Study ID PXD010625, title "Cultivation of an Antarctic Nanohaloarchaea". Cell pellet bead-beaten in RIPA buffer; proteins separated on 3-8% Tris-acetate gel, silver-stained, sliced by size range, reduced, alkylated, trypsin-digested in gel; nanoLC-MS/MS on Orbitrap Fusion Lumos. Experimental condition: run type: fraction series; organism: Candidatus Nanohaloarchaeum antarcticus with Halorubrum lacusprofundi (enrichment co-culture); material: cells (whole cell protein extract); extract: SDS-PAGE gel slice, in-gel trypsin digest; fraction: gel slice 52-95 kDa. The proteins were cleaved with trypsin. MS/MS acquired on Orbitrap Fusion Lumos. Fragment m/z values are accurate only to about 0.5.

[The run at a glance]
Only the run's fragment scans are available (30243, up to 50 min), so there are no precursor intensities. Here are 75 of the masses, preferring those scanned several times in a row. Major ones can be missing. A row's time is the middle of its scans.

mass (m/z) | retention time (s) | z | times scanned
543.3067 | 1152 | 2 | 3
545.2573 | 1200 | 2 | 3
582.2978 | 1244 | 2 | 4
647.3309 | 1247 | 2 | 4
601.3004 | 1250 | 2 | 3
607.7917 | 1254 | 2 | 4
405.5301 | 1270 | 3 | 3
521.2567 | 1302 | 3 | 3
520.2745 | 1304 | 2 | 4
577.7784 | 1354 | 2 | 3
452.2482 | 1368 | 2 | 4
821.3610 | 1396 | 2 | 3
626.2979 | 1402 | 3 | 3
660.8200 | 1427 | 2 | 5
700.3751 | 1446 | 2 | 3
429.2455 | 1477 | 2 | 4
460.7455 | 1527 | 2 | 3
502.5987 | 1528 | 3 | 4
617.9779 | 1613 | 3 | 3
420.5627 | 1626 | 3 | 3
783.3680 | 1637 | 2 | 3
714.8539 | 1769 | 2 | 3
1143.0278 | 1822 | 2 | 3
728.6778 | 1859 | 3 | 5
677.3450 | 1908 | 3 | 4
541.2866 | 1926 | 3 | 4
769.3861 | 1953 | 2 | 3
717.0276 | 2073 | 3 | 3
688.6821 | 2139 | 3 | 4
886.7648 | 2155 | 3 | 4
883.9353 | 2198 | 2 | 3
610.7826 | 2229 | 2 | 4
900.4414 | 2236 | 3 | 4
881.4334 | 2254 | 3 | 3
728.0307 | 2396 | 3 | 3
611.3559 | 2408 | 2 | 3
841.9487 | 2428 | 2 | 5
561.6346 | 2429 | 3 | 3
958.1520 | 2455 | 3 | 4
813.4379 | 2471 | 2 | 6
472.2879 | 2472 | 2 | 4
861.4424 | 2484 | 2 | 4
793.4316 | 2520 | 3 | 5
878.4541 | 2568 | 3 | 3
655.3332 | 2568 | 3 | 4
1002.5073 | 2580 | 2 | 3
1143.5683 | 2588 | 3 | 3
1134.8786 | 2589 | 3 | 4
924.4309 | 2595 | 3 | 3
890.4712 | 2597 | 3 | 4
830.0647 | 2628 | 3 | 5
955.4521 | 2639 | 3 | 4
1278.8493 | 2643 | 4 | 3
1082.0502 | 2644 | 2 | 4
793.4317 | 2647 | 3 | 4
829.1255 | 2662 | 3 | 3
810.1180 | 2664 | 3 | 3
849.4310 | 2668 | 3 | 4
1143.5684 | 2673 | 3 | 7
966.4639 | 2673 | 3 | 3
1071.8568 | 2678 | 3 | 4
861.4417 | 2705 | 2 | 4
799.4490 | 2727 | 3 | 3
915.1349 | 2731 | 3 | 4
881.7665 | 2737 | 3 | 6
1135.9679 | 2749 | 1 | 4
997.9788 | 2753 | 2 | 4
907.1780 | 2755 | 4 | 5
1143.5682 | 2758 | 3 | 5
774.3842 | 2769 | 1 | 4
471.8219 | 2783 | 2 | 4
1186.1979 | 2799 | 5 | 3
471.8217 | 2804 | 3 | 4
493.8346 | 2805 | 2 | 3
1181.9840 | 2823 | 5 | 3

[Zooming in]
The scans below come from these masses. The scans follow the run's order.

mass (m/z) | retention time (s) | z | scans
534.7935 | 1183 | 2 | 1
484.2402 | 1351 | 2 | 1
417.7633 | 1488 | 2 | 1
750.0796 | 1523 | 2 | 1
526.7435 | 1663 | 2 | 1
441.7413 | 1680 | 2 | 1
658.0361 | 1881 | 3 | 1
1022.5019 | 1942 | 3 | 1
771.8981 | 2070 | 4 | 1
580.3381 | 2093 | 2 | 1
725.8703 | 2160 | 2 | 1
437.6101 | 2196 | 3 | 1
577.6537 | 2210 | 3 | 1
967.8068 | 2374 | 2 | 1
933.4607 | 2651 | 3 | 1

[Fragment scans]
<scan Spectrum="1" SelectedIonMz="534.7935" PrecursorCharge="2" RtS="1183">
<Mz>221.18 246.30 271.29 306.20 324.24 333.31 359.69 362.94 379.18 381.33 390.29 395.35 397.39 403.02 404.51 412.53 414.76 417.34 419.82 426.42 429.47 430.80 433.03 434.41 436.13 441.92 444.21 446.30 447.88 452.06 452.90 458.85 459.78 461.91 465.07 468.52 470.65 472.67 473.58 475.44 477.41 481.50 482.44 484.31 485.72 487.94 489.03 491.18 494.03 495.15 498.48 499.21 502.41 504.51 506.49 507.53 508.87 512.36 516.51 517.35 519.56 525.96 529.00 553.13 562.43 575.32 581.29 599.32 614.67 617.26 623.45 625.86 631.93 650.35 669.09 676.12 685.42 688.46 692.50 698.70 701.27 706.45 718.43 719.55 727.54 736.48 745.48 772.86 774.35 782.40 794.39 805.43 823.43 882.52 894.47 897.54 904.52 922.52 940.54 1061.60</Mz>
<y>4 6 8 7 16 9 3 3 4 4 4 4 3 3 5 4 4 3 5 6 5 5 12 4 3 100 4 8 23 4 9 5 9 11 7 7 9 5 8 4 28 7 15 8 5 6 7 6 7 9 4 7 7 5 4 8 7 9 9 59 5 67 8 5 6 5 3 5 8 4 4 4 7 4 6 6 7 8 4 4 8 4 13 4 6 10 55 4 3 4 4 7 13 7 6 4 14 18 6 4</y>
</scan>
Leading candidate: DAHGNKLSVK
Reliability: 0.99
Peak annotations:
- y2, 246.30
- b3-H2O, 306.20
- b3, 324.24
- y3, 333.31
- b4, 381.33
- y8-H2O++, 433.03
- y8++, 441.92
- y4, 446.30
- b9++, 461.91
- y9++ or b5-H2O, 477.41
- b5, 495.15
- parent-H2O++, 525.96
- b6, 623.45
- y6, 688.46
- b7-H2O, 718.43
- b7-H2O isotope, 719.55
- y7-H2O, 727.54
- b7, 736.48
- y7, 745.48
- b8-H2O, 805.43
- b8, 823.43
- y8, 882.52
- b9-H2O, 904.52
- b9, 922.52

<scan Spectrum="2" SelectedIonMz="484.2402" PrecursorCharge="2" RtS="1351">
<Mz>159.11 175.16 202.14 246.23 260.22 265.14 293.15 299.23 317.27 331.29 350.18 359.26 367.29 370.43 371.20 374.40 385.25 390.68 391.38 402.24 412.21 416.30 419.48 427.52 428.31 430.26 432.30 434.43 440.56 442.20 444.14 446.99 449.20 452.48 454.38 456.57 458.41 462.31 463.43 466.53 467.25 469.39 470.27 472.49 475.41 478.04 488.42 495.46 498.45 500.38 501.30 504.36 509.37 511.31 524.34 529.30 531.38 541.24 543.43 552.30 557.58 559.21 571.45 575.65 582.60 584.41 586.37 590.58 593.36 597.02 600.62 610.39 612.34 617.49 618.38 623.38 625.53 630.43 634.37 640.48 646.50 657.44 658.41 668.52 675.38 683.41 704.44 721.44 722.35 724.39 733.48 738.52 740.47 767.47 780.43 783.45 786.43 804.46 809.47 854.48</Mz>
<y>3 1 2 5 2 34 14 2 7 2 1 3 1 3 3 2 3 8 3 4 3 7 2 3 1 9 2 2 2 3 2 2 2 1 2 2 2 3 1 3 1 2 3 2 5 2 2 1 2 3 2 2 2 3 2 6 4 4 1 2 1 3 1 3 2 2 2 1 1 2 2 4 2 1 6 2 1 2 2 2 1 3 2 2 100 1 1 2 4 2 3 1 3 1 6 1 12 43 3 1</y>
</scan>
Leading candidate: YEGSDVAVK
Reliability: 0.99
Peak annotations:
- y2, 246.23
- a2, 265.14
- b2, 293.15
- y3-H2O, 299.23
- y3, 317.27
- y4, 416.30
- y5, 531.38
- y6, 618.38
- y7-H2O, 657.44
- y7, 675.38
- b7, 722.35
- y8-H2O, 786.43
- y8, 804.46

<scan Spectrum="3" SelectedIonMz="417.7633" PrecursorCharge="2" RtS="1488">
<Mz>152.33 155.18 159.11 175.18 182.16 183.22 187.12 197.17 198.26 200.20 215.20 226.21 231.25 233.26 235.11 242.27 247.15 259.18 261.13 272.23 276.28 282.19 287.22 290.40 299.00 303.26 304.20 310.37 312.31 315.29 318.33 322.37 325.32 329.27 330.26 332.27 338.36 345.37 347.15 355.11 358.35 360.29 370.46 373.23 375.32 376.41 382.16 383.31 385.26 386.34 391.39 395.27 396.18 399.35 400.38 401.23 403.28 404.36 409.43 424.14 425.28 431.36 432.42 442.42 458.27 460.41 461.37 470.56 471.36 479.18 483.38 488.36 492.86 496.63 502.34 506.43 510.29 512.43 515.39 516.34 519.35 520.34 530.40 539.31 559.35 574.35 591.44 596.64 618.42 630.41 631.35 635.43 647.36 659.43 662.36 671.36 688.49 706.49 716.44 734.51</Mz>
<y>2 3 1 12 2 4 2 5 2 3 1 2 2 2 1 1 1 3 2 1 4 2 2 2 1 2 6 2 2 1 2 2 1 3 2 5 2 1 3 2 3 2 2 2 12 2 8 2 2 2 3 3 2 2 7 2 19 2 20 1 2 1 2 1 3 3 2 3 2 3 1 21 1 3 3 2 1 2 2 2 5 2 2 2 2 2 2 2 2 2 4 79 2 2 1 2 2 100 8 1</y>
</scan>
Leading candidate: KAFLVTR
Reliability: 0.99
Peak annotations:
- y1, 175.18
- b2-NH3, 183.22
- b2, 200.20
- y2-NH3, 259.18
- y2, 276.28
- b3-H2O, 329.27
- y3, 375.32
- y3 isotope, 376.41
- b4, 460.41
- y4, 488.36
- b5, 559.35
- y5-NH3, 618.42
- y5, 635.43
- y6-H2O, 688.49
- y6, 706.49

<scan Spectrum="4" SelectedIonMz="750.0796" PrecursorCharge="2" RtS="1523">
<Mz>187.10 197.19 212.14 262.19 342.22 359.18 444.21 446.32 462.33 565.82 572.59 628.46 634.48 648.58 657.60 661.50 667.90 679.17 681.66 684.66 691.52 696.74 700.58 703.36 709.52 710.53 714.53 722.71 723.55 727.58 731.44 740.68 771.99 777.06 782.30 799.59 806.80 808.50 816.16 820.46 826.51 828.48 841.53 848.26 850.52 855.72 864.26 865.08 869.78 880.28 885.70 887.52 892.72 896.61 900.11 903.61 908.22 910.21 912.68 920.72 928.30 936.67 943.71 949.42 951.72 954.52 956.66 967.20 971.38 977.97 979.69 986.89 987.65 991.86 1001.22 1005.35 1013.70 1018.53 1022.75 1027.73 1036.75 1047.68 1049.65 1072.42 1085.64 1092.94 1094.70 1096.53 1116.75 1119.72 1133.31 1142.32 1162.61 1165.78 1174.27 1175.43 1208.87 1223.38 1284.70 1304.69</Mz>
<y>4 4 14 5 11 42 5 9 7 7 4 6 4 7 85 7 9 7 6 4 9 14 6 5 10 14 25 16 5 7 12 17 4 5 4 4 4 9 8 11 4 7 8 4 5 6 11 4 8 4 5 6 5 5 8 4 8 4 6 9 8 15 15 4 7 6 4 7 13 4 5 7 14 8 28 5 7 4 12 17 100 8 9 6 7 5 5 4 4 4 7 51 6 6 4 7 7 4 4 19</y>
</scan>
Leading candidate: no peptide assigned

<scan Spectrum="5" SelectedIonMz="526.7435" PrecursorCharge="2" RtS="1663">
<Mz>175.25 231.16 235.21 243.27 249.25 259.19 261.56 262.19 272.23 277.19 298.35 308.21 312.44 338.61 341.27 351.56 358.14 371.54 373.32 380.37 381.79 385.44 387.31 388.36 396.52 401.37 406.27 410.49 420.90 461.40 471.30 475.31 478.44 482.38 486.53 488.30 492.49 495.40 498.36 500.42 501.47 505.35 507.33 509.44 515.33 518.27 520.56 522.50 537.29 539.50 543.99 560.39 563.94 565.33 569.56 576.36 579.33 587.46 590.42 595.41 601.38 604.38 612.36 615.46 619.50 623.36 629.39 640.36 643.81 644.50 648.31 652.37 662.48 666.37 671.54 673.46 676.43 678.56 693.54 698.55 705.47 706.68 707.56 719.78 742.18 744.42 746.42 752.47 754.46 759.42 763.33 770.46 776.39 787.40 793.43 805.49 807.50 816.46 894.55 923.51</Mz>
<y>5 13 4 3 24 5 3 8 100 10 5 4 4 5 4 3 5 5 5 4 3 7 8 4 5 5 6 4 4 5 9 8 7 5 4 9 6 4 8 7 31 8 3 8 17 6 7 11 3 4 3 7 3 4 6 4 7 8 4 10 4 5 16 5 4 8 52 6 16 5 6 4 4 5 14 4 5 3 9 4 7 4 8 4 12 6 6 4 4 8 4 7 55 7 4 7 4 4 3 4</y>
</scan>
Leading candidate: EFFNQDPR
Reliability: 0.99
Peak annotations:
- y1, 175.25
- a2, 249.25
- b2-H2O, 259.19
- y2, 272.23
- b2, 277.19
- y3, 387.31
- b3-H2O, 406.27
- y4, 515.33
- y5-NH3, 612.36
- y5, 629.39
- b5-H2O, 648.31
- b5, 666.37
- y6-NH3, 759.42
- b6-H2O, 763.33
- y6, 776.39
- y7, 923.51

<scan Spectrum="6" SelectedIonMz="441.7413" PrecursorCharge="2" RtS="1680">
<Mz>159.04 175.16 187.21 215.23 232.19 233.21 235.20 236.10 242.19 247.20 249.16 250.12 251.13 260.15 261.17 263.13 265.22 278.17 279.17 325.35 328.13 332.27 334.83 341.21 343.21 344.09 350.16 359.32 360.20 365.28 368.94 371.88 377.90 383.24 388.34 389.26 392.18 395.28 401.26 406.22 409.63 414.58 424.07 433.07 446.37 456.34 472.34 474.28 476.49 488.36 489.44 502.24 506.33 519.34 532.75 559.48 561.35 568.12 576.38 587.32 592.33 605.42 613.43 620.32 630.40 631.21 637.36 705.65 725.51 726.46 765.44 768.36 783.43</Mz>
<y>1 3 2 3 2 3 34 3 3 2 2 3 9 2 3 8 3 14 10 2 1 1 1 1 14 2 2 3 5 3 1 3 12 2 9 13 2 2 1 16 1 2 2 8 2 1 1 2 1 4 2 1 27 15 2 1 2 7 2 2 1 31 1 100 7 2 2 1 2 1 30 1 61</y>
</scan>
Leading candidate: VYTLQMK
Reliability: 0.98
Peak annotations:
- a2, 235.20
- y2-NH3, 261.17
- b2, 263.13
- y2, 278.17
- y3-NH3, 389.26
- y3, 406.22
- y4, 519.34
- b5, 605.42
- y5, 620.32
- y6-H2O, 765.44
- y6, 783.43

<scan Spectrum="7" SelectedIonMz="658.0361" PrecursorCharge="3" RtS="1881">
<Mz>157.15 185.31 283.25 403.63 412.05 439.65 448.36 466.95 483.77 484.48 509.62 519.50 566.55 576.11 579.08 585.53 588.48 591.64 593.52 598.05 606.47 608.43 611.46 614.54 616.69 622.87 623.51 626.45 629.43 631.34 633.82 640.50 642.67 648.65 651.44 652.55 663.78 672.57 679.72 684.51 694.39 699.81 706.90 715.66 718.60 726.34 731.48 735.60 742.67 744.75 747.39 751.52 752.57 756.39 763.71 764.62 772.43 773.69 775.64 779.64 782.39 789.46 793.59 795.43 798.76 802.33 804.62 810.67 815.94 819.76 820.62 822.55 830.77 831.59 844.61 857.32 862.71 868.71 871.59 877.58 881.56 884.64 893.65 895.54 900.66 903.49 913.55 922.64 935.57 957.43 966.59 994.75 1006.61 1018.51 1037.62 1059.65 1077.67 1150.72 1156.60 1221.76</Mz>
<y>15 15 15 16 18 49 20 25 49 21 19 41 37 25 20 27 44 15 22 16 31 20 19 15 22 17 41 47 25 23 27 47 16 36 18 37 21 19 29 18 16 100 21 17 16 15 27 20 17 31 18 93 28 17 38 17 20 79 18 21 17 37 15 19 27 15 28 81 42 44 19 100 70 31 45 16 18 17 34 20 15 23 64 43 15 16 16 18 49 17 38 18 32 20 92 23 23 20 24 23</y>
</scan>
Leading candidate: RIINEPTAAALAYGLDRK
Reliability: 0.99
Peak annotations:
- b8++, 448.36
- b9++, 483.77
- b10++, 519.50
- b11++, 576.11
- y5, 588.48
- b5-H2O, 608.43
- b12++, 611.46
- b5, 626.45
- y6, 751.52
- y6 isotope, 752.57
- y15++, 795.43
- y7, 822.55
- b8-H2O, 877.58
- b8, 895.54
- b17++, 913.55
- y8, 935.57
- b9, 966.59
- y9, 1006.61
- b10, 1037.62
- y10, 1077.67
- b11, 1150.72
- b12, 1221.76

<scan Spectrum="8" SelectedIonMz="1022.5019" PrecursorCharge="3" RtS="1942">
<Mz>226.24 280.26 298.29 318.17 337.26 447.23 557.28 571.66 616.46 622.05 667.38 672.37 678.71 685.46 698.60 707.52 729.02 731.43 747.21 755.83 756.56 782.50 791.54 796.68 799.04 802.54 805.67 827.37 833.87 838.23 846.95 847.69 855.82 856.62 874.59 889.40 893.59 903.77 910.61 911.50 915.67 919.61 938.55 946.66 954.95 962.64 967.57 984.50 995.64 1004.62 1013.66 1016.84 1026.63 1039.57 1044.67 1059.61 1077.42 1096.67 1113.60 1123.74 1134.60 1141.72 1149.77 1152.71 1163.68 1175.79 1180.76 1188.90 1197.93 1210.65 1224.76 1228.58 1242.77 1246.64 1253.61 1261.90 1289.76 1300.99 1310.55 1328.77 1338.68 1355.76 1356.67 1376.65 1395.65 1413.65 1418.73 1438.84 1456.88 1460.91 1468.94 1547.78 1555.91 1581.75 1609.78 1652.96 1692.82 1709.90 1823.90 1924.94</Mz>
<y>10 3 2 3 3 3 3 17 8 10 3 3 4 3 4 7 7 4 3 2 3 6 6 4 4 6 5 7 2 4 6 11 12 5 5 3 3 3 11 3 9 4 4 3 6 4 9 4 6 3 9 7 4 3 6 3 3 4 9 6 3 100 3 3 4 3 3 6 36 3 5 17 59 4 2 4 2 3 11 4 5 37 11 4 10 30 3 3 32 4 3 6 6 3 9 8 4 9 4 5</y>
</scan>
Leading candidate: SDDEPKPGSAEDQGPVTITPELADRLAEK
Reliability: 0.99
Peak annotations:
- b3, 318.17
- b4, 447.23
- b11++, 557.28
- y10++, 571.66
- y5, 616.46
- y11++, 622.05
- b6, 672.37
- b14++, 707.52
- y13++, 729.02
- y6, 731.43
- b15++, 755.83
- y7, 802.54
- b16++, 805.67
- y16++ or b17++, 855.82
- y17-H2O++, 910.61
- y8, 915.67
- y17++, 919.61
- b10-NH3, 967.57
- b10, 984.50
- y9-H2O, 1026.63
- y9, 1044.67
- b11, 1113.60
- y10, 1141.72
- y23++, 1197.93
- b12-H2O, 1210.65
- y11-H2O, 1224.76
- b12, 1228.58
- y11, 1242.77
- y24++, 1261.90
- y25++, 1310.55
- y12, 1355.76
- b14-H2O or b27++, 1395.65
- b14, 1413.65
- y13-H2O, 1438.84
- y13, 1456.88
- y14, 1555.91
- b16, 1609.78
- y15, 1652.96
- b17-H2O, 1692.82
- y16, 1709.90
- b18, 1823.90
- b19, 1924.94

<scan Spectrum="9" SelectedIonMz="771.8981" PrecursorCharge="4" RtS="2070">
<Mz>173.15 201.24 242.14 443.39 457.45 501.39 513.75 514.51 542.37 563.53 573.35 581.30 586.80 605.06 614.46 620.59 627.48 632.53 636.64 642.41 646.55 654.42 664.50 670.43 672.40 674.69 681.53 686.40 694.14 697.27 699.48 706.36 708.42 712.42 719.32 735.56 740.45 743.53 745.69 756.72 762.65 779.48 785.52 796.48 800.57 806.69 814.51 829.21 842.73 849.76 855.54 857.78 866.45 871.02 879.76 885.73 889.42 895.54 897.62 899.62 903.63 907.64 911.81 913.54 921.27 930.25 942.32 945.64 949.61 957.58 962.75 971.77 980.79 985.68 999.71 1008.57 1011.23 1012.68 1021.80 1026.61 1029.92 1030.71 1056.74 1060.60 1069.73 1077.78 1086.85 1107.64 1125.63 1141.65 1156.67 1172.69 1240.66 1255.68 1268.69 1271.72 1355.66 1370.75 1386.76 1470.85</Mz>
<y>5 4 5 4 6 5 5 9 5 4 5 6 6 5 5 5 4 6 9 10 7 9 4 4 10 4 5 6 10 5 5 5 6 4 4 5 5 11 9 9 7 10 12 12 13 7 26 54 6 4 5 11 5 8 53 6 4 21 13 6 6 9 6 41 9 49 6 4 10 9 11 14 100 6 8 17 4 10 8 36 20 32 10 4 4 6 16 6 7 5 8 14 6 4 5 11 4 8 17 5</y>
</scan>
Leading candidate: QLLQDTDVLVTTTGNVDVC(cam)DKHMLAAVK
Reliability: 0.99
Peak annotations:
- b2, 242.14
- y5, 501.39
- y6, 632.53
- y11++, 636.64
- y18+++, 654.42
- y12++, 694.14
- b6, 699.48
- b14++ or y13++, 743.53
- b7-H2O or y22+++, 796.48
- y14++ or b15++, 800.57
- b7, 814.51
- y15++, 829.21
- y16++, 879.76
- b8-H2O, 895.54
- y8, 897.62
- b17++, 907.64
- b8, 913.54
- y17-H2O++, 921.27
- y17++, 930.25
- y18-H2O++, 971.77
- y18++, 980.79
- b9-H2O, 1008.57
- y9, 1012.68
- b9, 1026.61
- y19++, 1029.92
- y20++, 1086.85
- b10-H2O, 1107.64
- b10, 1125.63
- y10, 1172.69
- y11, 1271.72
- y12, 1386.76

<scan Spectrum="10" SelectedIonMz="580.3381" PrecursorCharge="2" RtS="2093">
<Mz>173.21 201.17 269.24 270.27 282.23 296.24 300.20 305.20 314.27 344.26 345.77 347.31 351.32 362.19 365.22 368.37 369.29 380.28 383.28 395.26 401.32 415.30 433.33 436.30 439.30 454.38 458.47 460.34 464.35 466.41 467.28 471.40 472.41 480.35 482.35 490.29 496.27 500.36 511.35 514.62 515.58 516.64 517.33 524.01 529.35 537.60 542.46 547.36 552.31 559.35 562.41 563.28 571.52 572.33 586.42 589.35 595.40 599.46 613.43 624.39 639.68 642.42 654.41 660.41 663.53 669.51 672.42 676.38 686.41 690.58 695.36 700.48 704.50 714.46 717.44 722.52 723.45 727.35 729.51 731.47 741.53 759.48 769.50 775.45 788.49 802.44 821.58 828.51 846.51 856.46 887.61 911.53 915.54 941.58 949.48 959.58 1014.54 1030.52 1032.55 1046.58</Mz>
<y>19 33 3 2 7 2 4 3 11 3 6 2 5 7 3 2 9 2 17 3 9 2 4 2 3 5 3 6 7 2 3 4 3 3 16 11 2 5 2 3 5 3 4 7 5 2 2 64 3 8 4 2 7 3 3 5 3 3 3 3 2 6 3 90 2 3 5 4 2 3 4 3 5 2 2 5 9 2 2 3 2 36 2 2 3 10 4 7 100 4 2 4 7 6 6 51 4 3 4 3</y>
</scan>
Leading candidate: SLLSVIGGAGTGK
Reliability: 0.99
Peak annotations:
- a2, 173.21
- b2, 201.17
- b3-H2O, 296.24
- y3, 305.20
- b3, 314.27
- y4-H2O, 344.26
- y4, 362.19
- b4-H2O, 383.28
- b4, 401.32
- y5, 433.33
- b5-H2O, 482.35
- y6, 490.29
- b5, 500.36
- y7-H2O, 529.35
- y7, 547.36
- b6-H2O, 595.40
- b6, 613.43
- y8, 660.41
- y9, 759.48
- y10-H2O, 828.51
- y10, 846.51
- y11-H2O, 941.58
- y11, 959.58

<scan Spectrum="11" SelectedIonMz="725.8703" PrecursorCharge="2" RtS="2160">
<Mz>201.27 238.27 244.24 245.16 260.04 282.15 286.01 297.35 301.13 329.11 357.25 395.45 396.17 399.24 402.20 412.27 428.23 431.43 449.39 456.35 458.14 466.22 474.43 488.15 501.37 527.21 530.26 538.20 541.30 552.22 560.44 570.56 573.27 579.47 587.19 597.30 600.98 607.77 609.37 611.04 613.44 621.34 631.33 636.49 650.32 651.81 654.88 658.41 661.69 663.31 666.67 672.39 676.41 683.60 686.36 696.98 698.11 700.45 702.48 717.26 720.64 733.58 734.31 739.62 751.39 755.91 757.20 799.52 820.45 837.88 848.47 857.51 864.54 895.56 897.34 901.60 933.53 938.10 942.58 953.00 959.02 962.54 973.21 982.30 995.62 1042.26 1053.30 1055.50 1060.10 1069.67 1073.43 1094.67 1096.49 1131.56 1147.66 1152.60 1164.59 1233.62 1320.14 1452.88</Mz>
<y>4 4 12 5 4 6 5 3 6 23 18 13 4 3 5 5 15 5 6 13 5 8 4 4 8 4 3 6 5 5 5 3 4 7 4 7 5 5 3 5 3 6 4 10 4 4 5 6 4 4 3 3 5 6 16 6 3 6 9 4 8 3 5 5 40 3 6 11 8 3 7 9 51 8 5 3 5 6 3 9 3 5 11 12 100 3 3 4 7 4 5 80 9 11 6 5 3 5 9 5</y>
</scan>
Leading candidate: GADIVMIDGIAGYR
Reliability: 0.99
Peak annotations:
- b3, 244.24
- b4, 357.25
- y3, 395.45
- a5, 428.23
- y4-NH3, 449.39
- b5, 456.35
- y5, 579.47
- y6, 636.49
- b7, 700.45
- y7, 751.39
- y8, 864.54
- y9, 995.62
- y10, 1094.67

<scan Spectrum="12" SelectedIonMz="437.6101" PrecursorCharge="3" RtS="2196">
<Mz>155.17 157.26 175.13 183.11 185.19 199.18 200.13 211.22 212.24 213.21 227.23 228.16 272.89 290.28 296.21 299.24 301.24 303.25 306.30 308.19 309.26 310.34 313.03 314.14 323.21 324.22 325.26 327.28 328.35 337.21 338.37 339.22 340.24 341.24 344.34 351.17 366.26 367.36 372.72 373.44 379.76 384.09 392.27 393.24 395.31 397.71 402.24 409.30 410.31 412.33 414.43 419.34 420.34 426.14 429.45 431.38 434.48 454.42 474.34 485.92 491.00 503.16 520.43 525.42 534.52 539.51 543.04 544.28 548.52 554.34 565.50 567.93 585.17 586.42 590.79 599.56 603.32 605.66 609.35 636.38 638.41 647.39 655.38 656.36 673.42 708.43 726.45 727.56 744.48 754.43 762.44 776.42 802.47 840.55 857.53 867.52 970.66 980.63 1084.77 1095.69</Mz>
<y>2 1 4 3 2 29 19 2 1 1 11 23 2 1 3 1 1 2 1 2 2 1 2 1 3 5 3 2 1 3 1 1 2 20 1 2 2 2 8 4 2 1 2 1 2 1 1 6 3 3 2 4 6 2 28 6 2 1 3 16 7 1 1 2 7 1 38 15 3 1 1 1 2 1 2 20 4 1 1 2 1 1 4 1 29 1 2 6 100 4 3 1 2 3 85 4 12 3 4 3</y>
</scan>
Leading candidate: IINLLAELQKR
Reliability: 0.99
Peak annotations:
- y1, 175.13
- a2, 199.18
- b2, 227.23
- y2, 303.25
- b3-H2O, 323.21
- y5++, 337.21
- b3, 341.24
- y6++, 372.72
- y7++, 429.45
- y3, 431.38
- y8++, 485.92
- y9++, 543.04
- y10++, 599.56
- y5-H2O, 655.38
- y5-H2O isotope, 656.36
- y5, 673.42
- y6-H2O, 726.45
- y6, 744.48
- y7-NH3, 840.55
- y7, 857.53
- y8, 970.66
- y9, 1084.77

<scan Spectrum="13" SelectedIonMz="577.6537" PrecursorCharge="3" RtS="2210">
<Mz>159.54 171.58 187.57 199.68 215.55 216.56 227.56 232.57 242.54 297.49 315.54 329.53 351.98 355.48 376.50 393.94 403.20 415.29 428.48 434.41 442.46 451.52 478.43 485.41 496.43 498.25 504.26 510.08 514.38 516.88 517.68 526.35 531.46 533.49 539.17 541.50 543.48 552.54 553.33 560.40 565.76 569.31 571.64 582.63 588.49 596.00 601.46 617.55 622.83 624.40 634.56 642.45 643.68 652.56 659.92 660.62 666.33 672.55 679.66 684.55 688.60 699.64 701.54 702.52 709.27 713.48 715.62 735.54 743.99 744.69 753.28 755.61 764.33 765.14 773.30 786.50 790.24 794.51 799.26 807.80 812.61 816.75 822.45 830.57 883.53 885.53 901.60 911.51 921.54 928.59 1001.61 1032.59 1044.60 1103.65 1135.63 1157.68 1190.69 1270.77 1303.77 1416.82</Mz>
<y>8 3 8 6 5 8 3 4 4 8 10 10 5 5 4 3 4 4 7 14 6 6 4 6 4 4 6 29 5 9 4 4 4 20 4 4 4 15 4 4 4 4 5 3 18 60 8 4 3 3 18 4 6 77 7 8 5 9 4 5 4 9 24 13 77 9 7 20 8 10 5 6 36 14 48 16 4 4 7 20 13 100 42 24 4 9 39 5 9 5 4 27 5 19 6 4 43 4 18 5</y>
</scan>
Leading candidate: VSQLLSAMAELGRVEK
Reliability: 0.99
Peak annotations:
- b4, 428.48
- y4-NH3, 514.38
- y9++, 516.88
- y4, 531.46
- b5, 541.50
- y10++, 552.54
- y5, 588.49
- y11++, 596.00
- y12++, 652.56
- y6, 701.54
- y6 isotope, 702.52
- y13++, 709.27
- y14++, 773.30
- y7-H2O or b8-H2O, 812.61
- y15++, 816.75
- y7 or b8, 830.57
- y8 or b9, 901.60
- y9, 1032.59
- y10, 1103.65
- y11, 1190.69
- y12, 1303.77
- y13, 1416.82

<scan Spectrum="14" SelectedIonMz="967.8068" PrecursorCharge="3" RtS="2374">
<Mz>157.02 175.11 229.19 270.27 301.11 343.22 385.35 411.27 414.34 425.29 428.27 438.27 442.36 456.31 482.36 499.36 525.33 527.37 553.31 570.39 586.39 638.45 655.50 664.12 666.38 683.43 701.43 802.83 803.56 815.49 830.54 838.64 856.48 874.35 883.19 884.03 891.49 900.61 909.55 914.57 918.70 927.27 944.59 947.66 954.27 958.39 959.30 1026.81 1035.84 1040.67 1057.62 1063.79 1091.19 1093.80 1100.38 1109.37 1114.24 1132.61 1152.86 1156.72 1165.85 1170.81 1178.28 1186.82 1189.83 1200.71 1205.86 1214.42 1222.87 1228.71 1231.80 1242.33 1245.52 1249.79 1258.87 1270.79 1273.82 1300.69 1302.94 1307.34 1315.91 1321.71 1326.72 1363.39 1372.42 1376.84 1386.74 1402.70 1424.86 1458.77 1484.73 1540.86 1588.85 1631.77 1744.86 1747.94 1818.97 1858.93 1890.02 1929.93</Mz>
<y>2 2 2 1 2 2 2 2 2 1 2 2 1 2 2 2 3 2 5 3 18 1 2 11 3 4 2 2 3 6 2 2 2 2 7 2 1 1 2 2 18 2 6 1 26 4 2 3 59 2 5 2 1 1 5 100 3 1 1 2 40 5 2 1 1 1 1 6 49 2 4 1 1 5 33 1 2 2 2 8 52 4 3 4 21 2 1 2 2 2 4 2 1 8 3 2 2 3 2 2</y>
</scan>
Leading candidate: GVLDANLFYAAC(cam)YDRLLENDSGPAVR picked at isotope +2
Reliability: 0.99
Peak annotations:
- b4, 385.35
- b5, 456.31
- y5-NH3, 482.36
- b6-NH3, 553.31
- b6, 570.39
- y6, 586.39
- a7, 655.50
- y12++, 664.12
- b7-NH3, 666.38
- y8, 815.49
- y15++, 883.19
- y16++, 918.70
- y9, 944.59
- y17++, 954.27
- y18++, 1035.84
- y10, 1057.62
- y19++, 1109.37
- y20-H2O++, 1156.72
- y20++, 1165.85
- y11, 1170.81
- y21++, 1222.87
- y23-NH3++, 1307.34
- y23++, 1315.91
- y12, 1326.72
- y24++, 1372.42
- b13, 1458.77

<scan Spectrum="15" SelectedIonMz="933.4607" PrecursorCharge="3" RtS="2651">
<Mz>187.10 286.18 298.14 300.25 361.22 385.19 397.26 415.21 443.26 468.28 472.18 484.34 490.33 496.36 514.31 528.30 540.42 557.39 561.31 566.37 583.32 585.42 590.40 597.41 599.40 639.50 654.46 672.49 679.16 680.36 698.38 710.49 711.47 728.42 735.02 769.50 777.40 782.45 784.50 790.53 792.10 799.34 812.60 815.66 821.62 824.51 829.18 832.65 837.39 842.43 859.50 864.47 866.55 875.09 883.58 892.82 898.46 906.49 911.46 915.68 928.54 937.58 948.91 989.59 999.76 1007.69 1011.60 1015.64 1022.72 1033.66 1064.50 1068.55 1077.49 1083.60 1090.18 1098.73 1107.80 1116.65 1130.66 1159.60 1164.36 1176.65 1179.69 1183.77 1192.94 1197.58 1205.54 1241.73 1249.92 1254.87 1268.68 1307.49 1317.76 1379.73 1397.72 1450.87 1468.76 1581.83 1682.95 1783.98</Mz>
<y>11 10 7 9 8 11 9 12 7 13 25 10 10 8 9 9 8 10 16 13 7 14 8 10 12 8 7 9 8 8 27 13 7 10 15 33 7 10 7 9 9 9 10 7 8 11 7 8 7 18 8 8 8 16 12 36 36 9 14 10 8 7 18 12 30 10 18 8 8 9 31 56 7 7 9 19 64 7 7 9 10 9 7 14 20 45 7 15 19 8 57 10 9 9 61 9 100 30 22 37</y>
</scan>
Leading candidate: DALDGLSETITTLAEAEGLEAHAESVR
Reliability: 0.99
Peak annotations:
- b2, 187.10
- b3, 300.25
- y3, 361.22
- b4-H2O, 397.26
- b4, 415.21
- b5, 472.18
- y4, 490.33
- y15+++, 528.30
- y5, 561.31
- b6, 585.42
- y11++, 599.40
- b7-H2O, 654.46
- b7, 672.49
- y6-H2O, 680.36
- y6, 698.38
- y14++, 735.02
- y7, 769.50
- y15-H2O++, 782.45
- y17-H2O++, 883.58
- y17++, 892.82
- y8, 898.46
- y18++, 948.91
- y19++, 999.76
- y9, 1011.60
- y20++, 1064.50
- y10, 1068.55
- y21++, 1107.80
- b11, 1116.65
- y22++, 1164.36
- y11-H2O, 1179.69
- y23-H2O++, 1183.77
- y23++, 1192.94
- y11, 1197.58
- y12, 1268.68
- y13-H2O, 1379.73
- y13, 1397.72
- y14, 1468.76
- y15, 1581.83
- y16, 1682.95
- y17, 1783.98

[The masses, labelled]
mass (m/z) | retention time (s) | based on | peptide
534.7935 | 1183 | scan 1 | DAHGNKLSVK
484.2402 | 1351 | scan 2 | YEGSDVAVK
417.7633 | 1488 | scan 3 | KAFLVTR
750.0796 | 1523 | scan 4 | unlabelled
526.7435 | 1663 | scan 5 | EFFNQDPR
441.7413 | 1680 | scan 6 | VYTLQMK
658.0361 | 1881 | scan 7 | RIINEPTAAALAYGLDRK
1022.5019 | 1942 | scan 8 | SDDEPKPGSAEDQGPVTITPELADRLAEK
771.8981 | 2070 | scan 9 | QLLQDTDVLVTTTGNVDVC(cam)DKHMLAAVK
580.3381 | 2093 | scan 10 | SLLSVIGGAGTGK
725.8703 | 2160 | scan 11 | GADIVMIDGIAGYR
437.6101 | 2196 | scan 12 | IINLLAELQKR
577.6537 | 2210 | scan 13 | VSQLLSAMAELGRVEK
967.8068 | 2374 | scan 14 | GVLDANLFYAAC(cam)YDRLLENDSGPAVR picked at isotope +2
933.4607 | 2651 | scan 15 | DALDGLSETITTLAEAEGLEAHAESVR